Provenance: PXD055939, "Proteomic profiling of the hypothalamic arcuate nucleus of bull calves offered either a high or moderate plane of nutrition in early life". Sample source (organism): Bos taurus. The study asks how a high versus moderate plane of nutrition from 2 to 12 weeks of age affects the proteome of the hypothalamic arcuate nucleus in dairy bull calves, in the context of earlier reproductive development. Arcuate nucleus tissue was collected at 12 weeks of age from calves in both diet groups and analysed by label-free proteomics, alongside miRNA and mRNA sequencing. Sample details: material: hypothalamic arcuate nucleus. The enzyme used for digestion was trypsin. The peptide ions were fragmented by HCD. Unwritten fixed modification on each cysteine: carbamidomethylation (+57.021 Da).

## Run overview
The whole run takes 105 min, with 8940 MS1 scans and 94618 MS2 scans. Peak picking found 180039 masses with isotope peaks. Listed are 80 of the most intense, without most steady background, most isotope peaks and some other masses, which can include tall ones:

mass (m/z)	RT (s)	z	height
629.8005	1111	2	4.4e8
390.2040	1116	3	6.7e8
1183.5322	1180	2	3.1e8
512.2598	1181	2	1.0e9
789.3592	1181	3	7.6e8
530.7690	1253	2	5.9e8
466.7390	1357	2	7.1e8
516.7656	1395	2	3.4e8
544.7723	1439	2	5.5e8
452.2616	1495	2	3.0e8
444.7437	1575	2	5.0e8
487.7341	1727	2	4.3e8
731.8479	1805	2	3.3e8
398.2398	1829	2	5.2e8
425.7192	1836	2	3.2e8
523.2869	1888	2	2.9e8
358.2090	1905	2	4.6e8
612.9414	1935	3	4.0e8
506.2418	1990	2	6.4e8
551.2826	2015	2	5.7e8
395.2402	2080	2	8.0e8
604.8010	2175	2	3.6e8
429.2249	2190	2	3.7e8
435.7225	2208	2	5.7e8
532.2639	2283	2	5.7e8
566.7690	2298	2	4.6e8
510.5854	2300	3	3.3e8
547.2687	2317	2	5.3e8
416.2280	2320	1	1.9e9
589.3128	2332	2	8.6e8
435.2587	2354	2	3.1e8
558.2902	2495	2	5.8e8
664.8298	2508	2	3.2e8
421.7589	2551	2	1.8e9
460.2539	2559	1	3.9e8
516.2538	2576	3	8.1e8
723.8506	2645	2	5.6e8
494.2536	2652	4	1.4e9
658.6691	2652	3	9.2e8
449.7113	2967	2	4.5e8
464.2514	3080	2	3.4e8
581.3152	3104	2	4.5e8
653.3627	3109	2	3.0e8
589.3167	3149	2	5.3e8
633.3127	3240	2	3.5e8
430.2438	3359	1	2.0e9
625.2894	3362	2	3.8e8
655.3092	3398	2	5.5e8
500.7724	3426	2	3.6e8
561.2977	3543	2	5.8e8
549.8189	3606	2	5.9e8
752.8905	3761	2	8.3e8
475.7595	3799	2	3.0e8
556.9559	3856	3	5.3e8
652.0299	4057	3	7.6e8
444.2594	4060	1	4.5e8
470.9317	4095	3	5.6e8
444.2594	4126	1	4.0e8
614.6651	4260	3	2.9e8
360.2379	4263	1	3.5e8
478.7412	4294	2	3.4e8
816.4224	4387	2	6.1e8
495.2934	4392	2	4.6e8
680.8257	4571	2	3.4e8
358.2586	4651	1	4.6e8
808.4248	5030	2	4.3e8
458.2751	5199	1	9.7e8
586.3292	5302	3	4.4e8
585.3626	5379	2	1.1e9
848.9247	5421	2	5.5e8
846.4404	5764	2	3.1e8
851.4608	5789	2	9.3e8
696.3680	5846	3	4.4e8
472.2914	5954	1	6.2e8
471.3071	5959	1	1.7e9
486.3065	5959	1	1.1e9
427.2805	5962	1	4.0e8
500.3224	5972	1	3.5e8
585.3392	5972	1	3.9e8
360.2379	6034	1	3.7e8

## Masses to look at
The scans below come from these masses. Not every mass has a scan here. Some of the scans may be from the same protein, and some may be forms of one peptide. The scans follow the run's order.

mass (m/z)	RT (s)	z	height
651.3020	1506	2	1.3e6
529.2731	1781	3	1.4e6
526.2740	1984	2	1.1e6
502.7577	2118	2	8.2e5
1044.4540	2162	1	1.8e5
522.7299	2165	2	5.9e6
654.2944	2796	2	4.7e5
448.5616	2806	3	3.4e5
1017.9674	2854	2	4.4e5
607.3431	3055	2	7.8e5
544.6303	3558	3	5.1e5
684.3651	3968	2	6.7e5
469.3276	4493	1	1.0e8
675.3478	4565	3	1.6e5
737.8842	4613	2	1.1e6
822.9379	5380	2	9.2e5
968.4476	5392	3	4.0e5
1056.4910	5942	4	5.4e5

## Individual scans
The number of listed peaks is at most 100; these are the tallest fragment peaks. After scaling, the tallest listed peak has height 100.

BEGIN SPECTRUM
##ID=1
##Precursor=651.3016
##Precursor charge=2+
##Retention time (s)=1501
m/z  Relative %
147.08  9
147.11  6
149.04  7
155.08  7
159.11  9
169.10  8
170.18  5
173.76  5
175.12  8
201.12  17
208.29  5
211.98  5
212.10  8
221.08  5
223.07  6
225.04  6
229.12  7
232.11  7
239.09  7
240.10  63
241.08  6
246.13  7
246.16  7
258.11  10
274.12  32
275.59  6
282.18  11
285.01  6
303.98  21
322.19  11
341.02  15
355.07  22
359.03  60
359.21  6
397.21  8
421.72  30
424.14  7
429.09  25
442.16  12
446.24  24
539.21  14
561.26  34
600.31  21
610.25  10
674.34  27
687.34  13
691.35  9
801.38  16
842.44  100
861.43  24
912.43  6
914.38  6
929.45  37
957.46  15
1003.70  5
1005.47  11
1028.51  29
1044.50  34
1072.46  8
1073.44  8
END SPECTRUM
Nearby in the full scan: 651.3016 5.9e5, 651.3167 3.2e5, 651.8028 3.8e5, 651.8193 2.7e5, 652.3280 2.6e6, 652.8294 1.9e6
Peptide matches:
1) EQSDPALDSSPR, probability 99%
Source protein: Family with sequence similarity 114 member A1 (FAM114A1, A0A3Q1NHI6)
Ion assignments: 175.12 is y(1), 359.21 is y(3), 446.24 is y(4), 561.26 is y(5), 674.34 is y(6), 842.44 is y(8), 421.72 is y(8)++, 957.46 is y(9), 1044.50 is y(10), 258.11 is b(2), 240.10 is b(2)-H2O, 241.08 is b(2)-NH3, 442.16 is b(4)-H2O, 539.21 is b(5)-H2O, 610.25 is b(6)-H2O, 169.10 is internal PA, 201.12 is internal LD-CO, 229.12 is internal LD, 282.18 is internal PAL, 397.21 is internal DPAL
Probably mixed in: LCVQNSPQEAR/2 at m/z 651.32, with 246.16 is y(2), 274.12 is b(2), 600.31 is y(5), 687.34 is y(6), 801.38 is y(7), 929.45 is y(8), 1028.51 is y(9)

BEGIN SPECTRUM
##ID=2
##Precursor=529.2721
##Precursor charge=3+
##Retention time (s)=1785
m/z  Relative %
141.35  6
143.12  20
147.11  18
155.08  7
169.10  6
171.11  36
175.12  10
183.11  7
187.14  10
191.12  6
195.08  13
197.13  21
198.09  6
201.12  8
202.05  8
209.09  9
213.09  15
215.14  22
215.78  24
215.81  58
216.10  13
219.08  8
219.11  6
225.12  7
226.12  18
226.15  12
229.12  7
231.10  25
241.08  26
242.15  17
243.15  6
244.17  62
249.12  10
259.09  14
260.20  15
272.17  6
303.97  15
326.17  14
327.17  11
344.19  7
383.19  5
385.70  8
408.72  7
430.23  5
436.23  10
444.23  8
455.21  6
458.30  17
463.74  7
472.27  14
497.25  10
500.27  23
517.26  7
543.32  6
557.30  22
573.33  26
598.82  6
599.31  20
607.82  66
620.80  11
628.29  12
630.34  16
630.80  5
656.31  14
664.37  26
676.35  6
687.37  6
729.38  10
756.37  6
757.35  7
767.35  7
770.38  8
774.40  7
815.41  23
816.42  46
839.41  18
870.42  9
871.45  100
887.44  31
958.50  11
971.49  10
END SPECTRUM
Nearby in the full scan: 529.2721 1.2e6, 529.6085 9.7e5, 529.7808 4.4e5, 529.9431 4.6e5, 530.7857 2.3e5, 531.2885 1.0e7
Peptide matches:
1) EEITNKPNSDTLPK, probability 99%
Source protein: Family with sequence similarity 114 member A1 (FAM114A1, A0A3Q1NHI6)
Ion assignments: 147.11 is y(1), 244.17 is y(2), 458.30 is y(4), 774.40 is y(7), 871.45 is y(8), 436.23 is y(8)++, 500.27 is y(9)++, 557.30 is y(10)++, 607.82 is y(11)++, 664.37 is y(12)++, 259.09 is b(2), 226.15 is y(2)-H2O, 598.82 is y(11)-H2O++, 599.31 is y(11)-NH3++, 241.08 is b(2)-H2O, 455.21 is b(4)-H2O, 231.10 is a(2), 344.19 is internal TNK

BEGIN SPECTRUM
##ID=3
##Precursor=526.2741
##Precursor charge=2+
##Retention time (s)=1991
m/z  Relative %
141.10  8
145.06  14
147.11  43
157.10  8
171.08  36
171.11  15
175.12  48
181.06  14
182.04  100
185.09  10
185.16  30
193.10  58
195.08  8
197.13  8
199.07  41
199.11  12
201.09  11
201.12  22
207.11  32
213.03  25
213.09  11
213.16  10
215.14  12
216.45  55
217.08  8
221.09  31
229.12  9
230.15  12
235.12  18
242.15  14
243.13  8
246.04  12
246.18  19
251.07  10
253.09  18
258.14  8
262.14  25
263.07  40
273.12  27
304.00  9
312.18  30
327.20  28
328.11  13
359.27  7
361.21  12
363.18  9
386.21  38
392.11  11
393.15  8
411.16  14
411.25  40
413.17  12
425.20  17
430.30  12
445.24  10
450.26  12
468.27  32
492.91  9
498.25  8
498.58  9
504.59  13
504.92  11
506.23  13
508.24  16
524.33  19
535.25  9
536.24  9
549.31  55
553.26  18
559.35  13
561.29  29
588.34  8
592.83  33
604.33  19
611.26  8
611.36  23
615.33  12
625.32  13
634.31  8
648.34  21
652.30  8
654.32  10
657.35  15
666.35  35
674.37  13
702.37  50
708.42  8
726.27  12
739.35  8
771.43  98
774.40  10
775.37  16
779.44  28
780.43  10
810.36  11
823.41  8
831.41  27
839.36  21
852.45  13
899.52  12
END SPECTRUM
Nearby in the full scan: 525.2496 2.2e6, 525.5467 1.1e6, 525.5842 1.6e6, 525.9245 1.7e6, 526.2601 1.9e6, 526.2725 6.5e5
Peptide matches:
1) SGQIIQYDK, probability 90%
Source protein: Probable E3 ubiquitin-protein ligase HERC4 (HERC4, A0A3Q1LS42)
Ion assignments: 147.11 is y(1), 262.14 is y(2), 425.20 is y(3), 553.26 is y(4), 666.35 is y(5), 779.44 is y(6), 145.06 is b(2), 273.12 is b(3), 535.25 is y(4)-H2O, 536.24 is y(4)-NH3, 445.24 is y(7)-H2O++

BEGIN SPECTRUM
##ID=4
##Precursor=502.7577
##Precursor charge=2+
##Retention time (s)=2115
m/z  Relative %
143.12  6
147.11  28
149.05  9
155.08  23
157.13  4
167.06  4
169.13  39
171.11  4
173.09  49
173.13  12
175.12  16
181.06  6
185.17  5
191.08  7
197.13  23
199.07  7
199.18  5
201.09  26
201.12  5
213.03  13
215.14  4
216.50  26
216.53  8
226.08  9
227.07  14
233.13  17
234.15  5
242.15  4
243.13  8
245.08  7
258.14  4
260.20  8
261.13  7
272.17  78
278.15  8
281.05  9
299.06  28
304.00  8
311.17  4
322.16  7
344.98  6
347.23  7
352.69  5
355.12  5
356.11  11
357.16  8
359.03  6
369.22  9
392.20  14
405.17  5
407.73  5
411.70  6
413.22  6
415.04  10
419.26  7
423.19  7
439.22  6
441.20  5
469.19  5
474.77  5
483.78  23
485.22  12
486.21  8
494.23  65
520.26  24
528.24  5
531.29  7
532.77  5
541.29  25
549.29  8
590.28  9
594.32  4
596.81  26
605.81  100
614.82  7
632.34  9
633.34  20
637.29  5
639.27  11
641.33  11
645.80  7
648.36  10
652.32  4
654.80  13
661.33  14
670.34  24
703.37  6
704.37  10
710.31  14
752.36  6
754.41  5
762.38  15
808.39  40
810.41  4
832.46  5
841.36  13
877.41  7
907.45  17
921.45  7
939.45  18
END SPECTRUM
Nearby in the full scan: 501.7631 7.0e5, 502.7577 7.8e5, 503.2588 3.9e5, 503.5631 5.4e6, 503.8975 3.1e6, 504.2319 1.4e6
Peptide matches:
1) PVCVSDSLK, probability 90%
Source protein: 1-phosphatidylinositol 4,5-bisphosphate phosphodiesterase beta-1 (PLCB1, P10894)
Ion assignments: 147.11 is y(1), 260.20 is y(2), 347.23 is y(3), 549.29 is y(5), 648.36 is y(6), 808.39 is y(7), 907.45 is y(8), 197.13 is b(2), 357.16 is b(3), 169.13 is a(2)

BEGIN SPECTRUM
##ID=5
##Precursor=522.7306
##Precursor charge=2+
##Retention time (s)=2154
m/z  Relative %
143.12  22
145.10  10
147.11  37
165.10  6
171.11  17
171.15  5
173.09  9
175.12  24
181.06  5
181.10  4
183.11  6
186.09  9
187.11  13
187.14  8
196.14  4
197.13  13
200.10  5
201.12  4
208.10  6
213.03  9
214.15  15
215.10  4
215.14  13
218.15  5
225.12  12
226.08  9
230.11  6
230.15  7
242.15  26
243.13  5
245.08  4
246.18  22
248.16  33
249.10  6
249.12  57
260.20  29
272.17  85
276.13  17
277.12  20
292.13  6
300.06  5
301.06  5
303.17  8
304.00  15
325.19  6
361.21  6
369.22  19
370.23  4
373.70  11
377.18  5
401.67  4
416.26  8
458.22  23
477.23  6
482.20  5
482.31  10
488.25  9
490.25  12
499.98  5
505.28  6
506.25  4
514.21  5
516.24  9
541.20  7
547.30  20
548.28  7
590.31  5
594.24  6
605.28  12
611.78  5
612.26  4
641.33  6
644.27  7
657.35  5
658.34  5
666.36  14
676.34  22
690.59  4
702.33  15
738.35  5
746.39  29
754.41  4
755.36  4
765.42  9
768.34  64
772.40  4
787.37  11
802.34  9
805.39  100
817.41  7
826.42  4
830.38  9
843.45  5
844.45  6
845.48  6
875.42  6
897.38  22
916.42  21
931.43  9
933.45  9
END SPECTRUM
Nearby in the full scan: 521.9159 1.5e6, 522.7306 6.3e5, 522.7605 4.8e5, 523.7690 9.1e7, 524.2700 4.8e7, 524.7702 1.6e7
Peptide matches:
1) FEYDEDVK, probability 99%
Source protein: Ubiquitin carboxyl-terminal hydrolase (USP5, F1N3P2)
Ion assignments: 147.11 is y(1), 246.18 is y(2), 361.21 is y(3), 490.25 is y(4), 605.28 is y(5), 768.34 is y(6), 897.38 is y(7), 277.12 is b(2), 249.12 is a(2), 514.21 is precursor-NH3++

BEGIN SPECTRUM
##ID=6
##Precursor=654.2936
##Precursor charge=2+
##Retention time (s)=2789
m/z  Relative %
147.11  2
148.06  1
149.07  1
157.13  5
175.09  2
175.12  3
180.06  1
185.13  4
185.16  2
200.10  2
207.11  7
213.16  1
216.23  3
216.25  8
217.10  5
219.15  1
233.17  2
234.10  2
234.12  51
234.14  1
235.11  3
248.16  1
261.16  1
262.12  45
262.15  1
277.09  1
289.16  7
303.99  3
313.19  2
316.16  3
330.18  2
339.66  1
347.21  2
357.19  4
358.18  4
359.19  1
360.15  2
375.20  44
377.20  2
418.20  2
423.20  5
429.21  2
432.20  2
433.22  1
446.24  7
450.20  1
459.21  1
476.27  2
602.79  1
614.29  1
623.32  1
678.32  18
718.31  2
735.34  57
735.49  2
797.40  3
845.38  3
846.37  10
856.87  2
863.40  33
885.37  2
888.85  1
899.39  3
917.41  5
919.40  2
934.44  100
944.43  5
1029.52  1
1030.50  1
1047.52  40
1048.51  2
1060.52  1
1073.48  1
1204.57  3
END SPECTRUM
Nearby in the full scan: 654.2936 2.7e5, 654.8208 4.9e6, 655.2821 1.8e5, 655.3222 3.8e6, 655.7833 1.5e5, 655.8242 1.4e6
Peptide matches:
1) SFEM[Oxidation]SSFVETK, probability 90%
Source protein: 1-phosphatidylinositol 4,5-bisphosphate phosphodiesterase beta-1 (PLCB1, P10894)
Ion assignments: 147.11 is y(1), 248.16 is y(2), 377.20 is y(3), 476.27 is y(4), 797.40 is y(7), 944.43 is y(8), 1073.48 is y(9), 235.11 is b(2), 359.19 is y(3)-H2O, 217.10 is b(2)-H2O, 207.11 is a(2)

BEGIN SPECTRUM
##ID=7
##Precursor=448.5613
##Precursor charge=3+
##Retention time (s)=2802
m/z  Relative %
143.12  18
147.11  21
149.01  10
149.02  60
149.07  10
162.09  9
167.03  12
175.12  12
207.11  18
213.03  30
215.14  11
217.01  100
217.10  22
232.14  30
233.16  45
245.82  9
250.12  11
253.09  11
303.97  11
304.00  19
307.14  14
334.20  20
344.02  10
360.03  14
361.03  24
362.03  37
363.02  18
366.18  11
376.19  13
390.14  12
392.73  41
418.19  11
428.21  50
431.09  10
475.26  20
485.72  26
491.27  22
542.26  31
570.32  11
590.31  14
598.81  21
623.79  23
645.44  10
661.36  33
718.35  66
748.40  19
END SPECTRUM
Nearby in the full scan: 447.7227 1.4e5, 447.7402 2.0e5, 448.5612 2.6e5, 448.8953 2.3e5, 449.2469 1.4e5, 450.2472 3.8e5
Peptide matches:
1) FLLDHGADVNSR, probability 99%
Source protein: Retinoic acid induced 14 (RAI14, F1N0H4)
Ion assignments: 175.12 is y(1), 376.19 is y(3), 475.26 is y(4), 718.35 is y(7), 428.21 is y(8)++, 485.72 is y(9)++, 542.26 is y(10)++, 598.81 is y(11)++, 233.16 is a(2), 366.18 is internal LDH

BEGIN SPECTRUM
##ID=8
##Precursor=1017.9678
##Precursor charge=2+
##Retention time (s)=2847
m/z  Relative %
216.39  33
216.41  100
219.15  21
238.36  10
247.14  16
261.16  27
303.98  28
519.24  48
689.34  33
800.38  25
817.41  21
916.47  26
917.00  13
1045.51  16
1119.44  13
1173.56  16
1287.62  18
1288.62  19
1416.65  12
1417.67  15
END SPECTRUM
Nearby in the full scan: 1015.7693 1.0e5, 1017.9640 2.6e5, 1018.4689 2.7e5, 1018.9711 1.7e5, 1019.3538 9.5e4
Peptide matches:
1) VFENEENQEVQGIEENK, probability 99%
Source protein: Family with sequence similarity 114 member A1 (FAM114A1, A0A3Q1NHI6)
Ion assignments: 261.16 is y(2), 519.24 is y(4), 689.34 is y(6), 817.41 is y(7), 916.47 is y(8), 1045.51 is y(9), 1173.56 is y(10), 1287.62 is y(11), 1416.65 is y(12), 247.14 is b(2), 1119.44 is b(9), 800.38 is y(7)-NH3, 219.15 is a(2), 1288.62 is y(11) isotope

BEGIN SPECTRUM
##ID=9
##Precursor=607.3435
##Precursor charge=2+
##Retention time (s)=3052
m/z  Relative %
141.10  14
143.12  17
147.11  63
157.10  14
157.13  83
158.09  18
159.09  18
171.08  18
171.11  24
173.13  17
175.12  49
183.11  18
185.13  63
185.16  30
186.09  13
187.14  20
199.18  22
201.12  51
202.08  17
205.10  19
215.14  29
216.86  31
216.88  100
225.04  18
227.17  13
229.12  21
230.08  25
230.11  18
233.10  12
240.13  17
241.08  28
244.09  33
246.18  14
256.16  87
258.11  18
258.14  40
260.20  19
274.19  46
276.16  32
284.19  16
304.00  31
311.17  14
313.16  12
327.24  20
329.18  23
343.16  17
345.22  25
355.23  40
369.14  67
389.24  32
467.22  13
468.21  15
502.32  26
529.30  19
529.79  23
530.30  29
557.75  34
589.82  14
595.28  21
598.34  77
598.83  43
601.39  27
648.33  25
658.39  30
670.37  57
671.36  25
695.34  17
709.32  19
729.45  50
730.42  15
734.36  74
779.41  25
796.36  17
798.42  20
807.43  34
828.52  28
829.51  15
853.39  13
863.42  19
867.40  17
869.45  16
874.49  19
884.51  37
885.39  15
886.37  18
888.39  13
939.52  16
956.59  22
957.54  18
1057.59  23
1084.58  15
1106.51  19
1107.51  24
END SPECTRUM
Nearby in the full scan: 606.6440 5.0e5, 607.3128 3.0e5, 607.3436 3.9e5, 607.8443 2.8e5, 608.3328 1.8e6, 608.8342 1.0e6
Peptide matches:
1) QEQVQVLIEK, probability 99%
Source protein: 1-phosphatidylinositol 4,5-bisphosphate phosphodiesterase beta-1 (PLCB1, P10894)
Ion assignments: 147.11 is y(1), 276.16 is y(2), 389.24 is y(3), 502.32 is y(4), 601.39 is y(5), 729.45 is y(6), 828.52 is y(7), 956.59 is y(8), 258.11 is b(2), 258.14 is y(2)-H2O, 241.08 is b(2)-NH3, 369.14 is b(3)-NH3, 467.22 is b(4)-H2O, 468.21 is b(4)-NH3, 595.28 is b(5)-H2O, 695.34 is b(6)-NH3, 807.43 is b(7)-H2O, 230.11 is a(2), 598.34 is precursor-H2O++, 598.83 is precursor-NH3++
Probably mixed in: AIAVLTSGGDAQGM[Oxidation]NAAVR/3 at m/z 606.64, with 175.12 is y(1), 185.13 is b(2), 256.16 is b(3), 274.19 is y(2), 345.22 is y(3), 355.23 is b(4), 734.36 is y(7)

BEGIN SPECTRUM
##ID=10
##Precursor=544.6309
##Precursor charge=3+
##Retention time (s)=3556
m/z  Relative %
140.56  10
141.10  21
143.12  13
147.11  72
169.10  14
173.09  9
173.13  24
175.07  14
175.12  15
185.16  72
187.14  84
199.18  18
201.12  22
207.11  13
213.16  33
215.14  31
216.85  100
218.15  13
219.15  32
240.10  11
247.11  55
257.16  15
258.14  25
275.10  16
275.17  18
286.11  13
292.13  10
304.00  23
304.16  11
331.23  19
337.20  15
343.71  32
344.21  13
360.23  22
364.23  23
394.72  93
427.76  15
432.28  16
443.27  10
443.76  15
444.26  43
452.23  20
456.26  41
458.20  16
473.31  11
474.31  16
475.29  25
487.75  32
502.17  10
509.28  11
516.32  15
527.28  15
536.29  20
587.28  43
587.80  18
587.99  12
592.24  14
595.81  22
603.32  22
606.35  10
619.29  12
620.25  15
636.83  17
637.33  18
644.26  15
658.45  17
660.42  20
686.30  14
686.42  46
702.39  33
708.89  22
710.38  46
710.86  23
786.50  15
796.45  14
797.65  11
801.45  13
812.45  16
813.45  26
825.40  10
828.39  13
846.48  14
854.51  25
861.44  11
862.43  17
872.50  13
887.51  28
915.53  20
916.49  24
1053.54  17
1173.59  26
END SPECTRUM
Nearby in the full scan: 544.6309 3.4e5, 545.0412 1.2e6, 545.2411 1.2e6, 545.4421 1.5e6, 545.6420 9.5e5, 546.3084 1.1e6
Peptide matches:
1) VIFVGEDAVDAGGVRK, probability 99%
Source protein: Probable E3 ubiquitin-protein ligase HERC4 (HERC4, A0A3Q1LS42)
Ion assignments: 147.11 is y(1), 702.39 is y(7), 801.45 is y(8), 872.50 is y(9), 636.83 is y(13)++, 710.38 is y(14)++, 213.16 is b(2), 360.23 is b(3), 516.32 is b(5), 1173.59 is b(12), 185.16 is a(2), 637.33 is y(13)++ isotope

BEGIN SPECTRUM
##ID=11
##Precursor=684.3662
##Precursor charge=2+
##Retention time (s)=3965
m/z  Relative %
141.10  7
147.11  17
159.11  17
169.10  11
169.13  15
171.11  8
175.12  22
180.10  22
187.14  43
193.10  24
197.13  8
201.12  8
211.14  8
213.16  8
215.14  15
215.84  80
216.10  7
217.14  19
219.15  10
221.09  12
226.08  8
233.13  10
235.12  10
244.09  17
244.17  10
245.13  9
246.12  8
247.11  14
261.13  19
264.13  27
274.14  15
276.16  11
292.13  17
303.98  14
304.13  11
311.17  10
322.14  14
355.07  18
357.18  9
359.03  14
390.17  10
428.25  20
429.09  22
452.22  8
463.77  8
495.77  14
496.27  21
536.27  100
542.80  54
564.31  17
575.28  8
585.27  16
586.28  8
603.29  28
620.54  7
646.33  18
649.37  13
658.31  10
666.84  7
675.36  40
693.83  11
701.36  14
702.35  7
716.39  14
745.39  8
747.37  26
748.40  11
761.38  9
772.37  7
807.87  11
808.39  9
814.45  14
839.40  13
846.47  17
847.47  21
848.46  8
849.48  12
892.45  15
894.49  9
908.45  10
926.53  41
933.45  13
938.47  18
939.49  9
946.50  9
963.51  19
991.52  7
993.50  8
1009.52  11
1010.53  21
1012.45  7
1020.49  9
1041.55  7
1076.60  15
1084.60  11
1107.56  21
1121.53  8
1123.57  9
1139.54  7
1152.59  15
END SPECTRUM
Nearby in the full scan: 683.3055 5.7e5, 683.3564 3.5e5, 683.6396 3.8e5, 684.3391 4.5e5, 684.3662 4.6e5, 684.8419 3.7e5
Peptide matches:
1) QYLNTVIPYEK, probability 99%
Source protein: Fasciculation and elongation protein zeta 1 (FEZ1, F6RC12)
Ion assignments: 147.11 is y(1), 276.16 is y(2), 536.27 is y(4), 649.37 is y(5), 849.48 is y(7), 963.51 is y(8), 1076.60 is y(9), 292.13 is b(2), 946.50 is y(8)-NH3, 701.36 is b(6)-H2O, 702.35 is b(6)-NH3, 814.45 is b(7)-H2O, 264.13 is a(2), 675.36 is precursor-H2O++, 428.25 is internal LNTV
Probably mixed in: GYTLADEEEDPLIYQHR/3 at m/z 683.66, with 175.12 is y(1), 221.09 is b(2), 322.14 is b(3), 716.39 is y(5), 926.53 is y(7), 1041.55 is y(8)

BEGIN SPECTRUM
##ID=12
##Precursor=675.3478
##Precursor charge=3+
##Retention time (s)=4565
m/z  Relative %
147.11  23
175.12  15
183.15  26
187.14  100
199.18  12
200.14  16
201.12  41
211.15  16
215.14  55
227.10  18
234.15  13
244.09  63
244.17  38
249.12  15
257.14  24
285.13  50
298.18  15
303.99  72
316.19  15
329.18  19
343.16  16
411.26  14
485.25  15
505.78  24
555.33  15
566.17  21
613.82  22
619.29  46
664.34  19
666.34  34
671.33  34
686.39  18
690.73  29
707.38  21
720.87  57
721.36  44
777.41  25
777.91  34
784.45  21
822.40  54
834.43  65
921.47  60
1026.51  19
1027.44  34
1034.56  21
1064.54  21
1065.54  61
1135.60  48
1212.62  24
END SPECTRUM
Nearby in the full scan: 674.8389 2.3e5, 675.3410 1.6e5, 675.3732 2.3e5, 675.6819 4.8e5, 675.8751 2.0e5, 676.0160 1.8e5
Peptide matches:
1) GADLNLVDSLGHNALHYSK, probability 99%
Source protein: Retinoic acid induced 14 (RAI14, F1N0H4)
Ion assignments: 147.11 is y(1), 234.15 is y(2), 485.25 is y(8)++, 1026.51 is y(9), 613.82 is y(11)++, 671.33 is y(12)++, 720.87 is y(13)++, 777.41 is y(14)++, 834.43 is y(15)++, 244.09 is b(3), 343.16 is internal DLN, 777.91 is y(14)++ isotope
Probably mixed in: TLTIVDTGIGMTK/2 at m/z 675.37, with 215.14 is b(2), 316.19 is b(3), 707.38 is y(7), 822.40 is y(8), 921.47 is y(9), 1034.56 is y(10), 1135.60 is y(11)

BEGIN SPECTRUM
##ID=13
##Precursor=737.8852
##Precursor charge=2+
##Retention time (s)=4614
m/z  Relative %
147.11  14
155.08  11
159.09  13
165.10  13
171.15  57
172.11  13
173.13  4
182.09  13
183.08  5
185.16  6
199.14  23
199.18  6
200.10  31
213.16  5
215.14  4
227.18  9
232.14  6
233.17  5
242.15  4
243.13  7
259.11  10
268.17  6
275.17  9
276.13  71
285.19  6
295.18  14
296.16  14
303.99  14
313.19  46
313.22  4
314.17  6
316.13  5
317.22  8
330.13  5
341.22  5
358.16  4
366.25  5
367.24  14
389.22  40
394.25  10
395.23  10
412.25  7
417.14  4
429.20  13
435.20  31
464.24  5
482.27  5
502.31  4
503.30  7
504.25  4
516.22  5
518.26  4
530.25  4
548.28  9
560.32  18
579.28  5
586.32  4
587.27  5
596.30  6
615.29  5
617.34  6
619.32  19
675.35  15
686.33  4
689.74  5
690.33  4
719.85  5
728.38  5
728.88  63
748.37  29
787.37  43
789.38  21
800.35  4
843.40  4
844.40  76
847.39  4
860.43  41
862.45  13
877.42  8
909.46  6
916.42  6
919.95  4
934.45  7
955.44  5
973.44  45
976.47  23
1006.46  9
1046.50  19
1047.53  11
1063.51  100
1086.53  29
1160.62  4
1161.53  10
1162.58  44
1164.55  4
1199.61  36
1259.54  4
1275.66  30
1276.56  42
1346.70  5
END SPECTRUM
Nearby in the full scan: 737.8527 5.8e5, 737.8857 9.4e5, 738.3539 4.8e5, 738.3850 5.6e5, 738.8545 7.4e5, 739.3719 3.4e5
Peptide matches:
1) QALVSDLEAICGAK, probability 99%
Source protein: Tripartite motif-containing protein 3 (TRIM3, A0AAF6DM91)
Ion assignments: 147.11 is y(1), 275.17 is y(3), 435.20 is y(4), 548.28 is y(5), 619.32 is y(6), 748.37 is y(7), 976.47 is y(9), 1063.51 is y(10), 1162.58 is y(11), 1275.66 is y(12), 1346.70 is y(13), 200.10 is b(2), 313.19 is b(3), 412.25 is b(4), 182.09 is b(2)-H2O, 183.08 is b(2)-NH3, 295.18 is b(3)-H2O, 296.16 is b(3)-NH3, 394.25 is b(4)-H2O, 395.23 is b(4)-NH3, 482.27 is b(5)-NH3, 596.30 is b(6)-H2O, 909.46 is b(9)-H2O, 172.11 is a(2), 285.19 is a(3), 728.88 is precursor-H2O++, 358.16 is internal DLE
Probably mixed in: VVDDWANDGWGLK/2 at m/z 737.85, with 199.14 is b(2), 314.17 is b(3), 317.22 is y(3), 429.20 is b(4), 503.30 is y(4), 560.32 is y(5), 675.35 is y(6), 789.38 is y(7), 860.43 is y(8), 1046.50 is y(9), 1161.53 is y(10), 1276.56 is y(11)

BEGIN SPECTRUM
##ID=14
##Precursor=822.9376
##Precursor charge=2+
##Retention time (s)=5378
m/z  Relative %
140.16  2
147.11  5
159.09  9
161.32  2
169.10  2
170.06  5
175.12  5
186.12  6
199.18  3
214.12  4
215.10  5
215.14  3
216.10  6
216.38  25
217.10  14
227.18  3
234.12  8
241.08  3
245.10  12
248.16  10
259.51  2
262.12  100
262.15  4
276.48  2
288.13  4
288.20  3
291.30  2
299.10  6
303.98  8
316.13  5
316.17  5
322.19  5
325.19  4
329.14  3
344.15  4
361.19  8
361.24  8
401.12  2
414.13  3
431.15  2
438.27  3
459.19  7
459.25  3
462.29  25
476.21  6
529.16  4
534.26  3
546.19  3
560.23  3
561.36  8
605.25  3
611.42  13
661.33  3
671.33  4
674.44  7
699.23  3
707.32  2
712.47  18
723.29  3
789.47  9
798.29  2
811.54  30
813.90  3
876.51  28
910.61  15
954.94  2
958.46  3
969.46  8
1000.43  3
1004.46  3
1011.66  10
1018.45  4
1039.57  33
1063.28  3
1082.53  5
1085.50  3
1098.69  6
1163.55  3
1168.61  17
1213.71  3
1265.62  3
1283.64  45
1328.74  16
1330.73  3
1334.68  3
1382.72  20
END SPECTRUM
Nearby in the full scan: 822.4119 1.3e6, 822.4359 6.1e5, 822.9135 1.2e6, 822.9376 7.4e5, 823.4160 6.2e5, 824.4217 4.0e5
Peptide matches:
1) WEDDSTVVTPIILR isolated at M+1, probability 99%
Source protein: 1-phosphatidylinositol 4,5-bisphosphate phosphodiesterase beta-1 (PLCB1, P10894)
Ion assignments: 175.12 is y(1), 288.20 is y(2), 611.42 is y(5), 712.47 is y(6), 811.54 is y(7), 910.61 is y(8), 1011.66 is y(9), 1098.69 is y(10), 1213.71 is y(11), 1328.74 is y(12), 316.13 is b(2), 431.15 is b(3), 546.19 is b(4), 288.13 is a(2), 159.09 is imm. W

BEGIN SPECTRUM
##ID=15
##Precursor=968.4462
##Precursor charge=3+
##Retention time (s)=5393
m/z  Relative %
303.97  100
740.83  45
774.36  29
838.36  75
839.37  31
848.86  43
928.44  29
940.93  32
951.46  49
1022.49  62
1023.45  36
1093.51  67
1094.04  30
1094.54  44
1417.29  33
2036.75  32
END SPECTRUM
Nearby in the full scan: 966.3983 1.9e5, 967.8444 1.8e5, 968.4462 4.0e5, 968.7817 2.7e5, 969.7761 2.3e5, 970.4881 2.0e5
Peptide matches:
1) SEPSSPDHVSSTIEQDLAALDAEM[Oxidation]TQK isolated at M+1, probability 60%
2) none of these, probability 40%
Source protein: 1-phosphatidylinositol 4,5-bisphosphate phosphodiesterase beta-1 (PLCB1, P10894), if the peptide is right
Ion assignments: 838.36 is y(7), 1022.49 is y(9), 1093.51 is y(10), 1023.45 is b(10), 848.86 is b(16)++, 940.93 is b(18)++, 774.36 is y(7)-CH4SO

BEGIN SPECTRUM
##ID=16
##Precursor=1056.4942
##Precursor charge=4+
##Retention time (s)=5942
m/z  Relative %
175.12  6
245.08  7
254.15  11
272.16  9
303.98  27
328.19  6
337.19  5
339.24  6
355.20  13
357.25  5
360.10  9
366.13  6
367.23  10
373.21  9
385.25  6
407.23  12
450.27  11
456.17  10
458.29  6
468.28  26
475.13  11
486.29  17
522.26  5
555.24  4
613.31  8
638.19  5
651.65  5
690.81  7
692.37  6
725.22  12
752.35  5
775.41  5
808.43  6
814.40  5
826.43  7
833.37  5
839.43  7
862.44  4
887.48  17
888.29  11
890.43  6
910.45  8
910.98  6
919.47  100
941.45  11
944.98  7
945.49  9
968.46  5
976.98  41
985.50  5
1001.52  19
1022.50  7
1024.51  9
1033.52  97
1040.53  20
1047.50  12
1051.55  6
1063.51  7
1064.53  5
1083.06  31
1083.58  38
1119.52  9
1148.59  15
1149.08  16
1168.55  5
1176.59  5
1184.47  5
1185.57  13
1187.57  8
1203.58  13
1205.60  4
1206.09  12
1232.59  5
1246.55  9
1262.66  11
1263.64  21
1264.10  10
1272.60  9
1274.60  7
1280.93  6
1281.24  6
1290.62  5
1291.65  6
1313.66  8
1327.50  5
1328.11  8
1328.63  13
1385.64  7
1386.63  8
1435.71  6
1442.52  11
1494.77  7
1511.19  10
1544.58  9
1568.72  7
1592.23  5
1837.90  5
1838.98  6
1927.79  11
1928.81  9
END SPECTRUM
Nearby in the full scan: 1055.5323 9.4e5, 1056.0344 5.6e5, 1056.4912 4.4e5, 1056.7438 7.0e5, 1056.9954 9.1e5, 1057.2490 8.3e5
Peptide matches:
1) LGTITPDGADVYSYDEDDMVLDPNLAEHLSHFGIDM[Oxidation]LK, probability 99%
Source protein: Ubiquitin carboxyl-terminal hydrolase (USP5, F1N3P2)
Ion assignments: 407.23 is y(3), 522.26 is y(4), 692.37 is y(6), 839.43 is y(7), 1063.51 is y(9), 1176.59 is y(10), 1313.66 is y(11), 1837.90 is y(16), 919.47 is y(16)++, 613.31 is y(16)+++, 976.98 is y(17)++, 651.65 is y(17)+++, 1033.52 is y(18)++, 1083.06 is y(19)++, 1148.59 is y(20)++, 1206.09 is y(21)++, 1328.11 is y(23)++, 1385.64 is y(24)++, 1592.23 is y(27)++, 1246.55 is y(33)+++, 272.16 is b(3), 385.25 is b(4), 486.29 is b(5), 826.43 is b(9), 941.45 is b(10), 1040.53 is b(11), 1203.58 is b(12), 1290.62 is b(13), 1568.72 is b(15), 1927.79 is b(18), 862.44 is y(15)-NH3++, 910.45 is y(16)-H2O++, 944.98 is y(17)-CH4SO++, 968.46 is y(17)-NH3++, 1001.52 is y(18)-CH4SO++, 1024.51 is y(18)-H2O++, 254.15 is b(3)-H2O, 367.23 is b(4)-H2O, 468.28 is b(5)-H2O, 808.43 is b(9)-H2O, 1022.50 is b(11)-H2O, 1185.57 is b(12)-H2O, 1272.60 is b(13)-H2O, 357.25 is a(4), 245.08 is internal DE, 328.19 is internal VLD, 360.10 is internal DED, 366.13 is internal SYD, 373.21 is internal GTIT, 456.17 is internal PDGAD, 475.13 is internal DEDD, 555.24 is internal PDGADV, 945.49 is y(17)-CH4SO++ isotope

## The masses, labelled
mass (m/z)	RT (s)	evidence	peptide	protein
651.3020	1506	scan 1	EQSDPALDSSPR	FAM114A1
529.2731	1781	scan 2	EEITNKPNSDTLPK	FAM114A1
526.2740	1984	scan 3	SGQIIQYDK	HERC4
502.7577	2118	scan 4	PVCVSDSLK	PLCB1
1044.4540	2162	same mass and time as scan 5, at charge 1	FEYDEDVK	USP5
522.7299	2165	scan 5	FEYDEDVK	USP5
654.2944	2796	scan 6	SFEM[Oxidation]SSFVETK	PLCB1
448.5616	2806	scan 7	FLLDHGADVNSR	RAI14
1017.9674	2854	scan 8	VFENEENQEVQGIEENK	FAM114A1
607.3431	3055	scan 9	QEQVQVLIEK	PLCB1
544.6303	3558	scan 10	VIFVGEDAVDAGGVRK	HERC4
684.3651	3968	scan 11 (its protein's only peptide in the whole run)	QYLNTVIPYEK	FEZ1 (rests on one peptide)
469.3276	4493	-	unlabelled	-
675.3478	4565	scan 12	GADLNLVDSLGHNALHYSK	RAI14
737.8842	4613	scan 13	QALVSDLEAICGAK	TRIM3
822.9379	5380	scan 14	WEDDSTVVTPIILR isolated at M+1	PLCB1
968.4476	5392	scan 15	SEPSSPDHVSSTIEQDLAALDAEM[Oxidation]TQK isolated at M+1 (uncertain)	PLCB1, if the peptide is right
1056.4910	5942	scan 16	LGTITPDGADVYSYDEDDMVLDPNLAEHLSHFGIDM[Oxidation]LK	USP5

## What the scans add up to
- Scans 1, 2 and 8: 3 peptides of Family with sequence similarity 114 member A1 (FAM114A1, A0A3Q1NHI6). These scans cover residues 73-86, 170-181 and 404-420 of its 621 residues.
- Scans 3 and 10: 2 peptides of Probable E3 ubiquitin-protein ligase HERC4 (HERC4, A0A3Q1LS42). These scans cover residues 631-639 and 764-779 of its 1081 residues.
- Scans 4, 6, 9 and 14: 4 peptides of 1-phosphatidylinositol 4,5-bisphosphate phosphodiesterase beta-1 (PLCB1, P10894). These scans cover residues 15-23, 31-44, 268-277 and 564-574 of its 1216 residues. Scan 15 may belong here too.
- Scans 5 and 16: 2 peptides of Ubiquitin carboxyl-terminal hydrolase (USP5, F1N3P2). These scans cover residues 114-121 and 248-285 of its 858 residues.
- Scans 7 and 12: 2 peptides of Retinoic acid induced 14 (RAI14, F1N0H4). These scans cover residues 214-225 and 252-270 of its 1025 residues.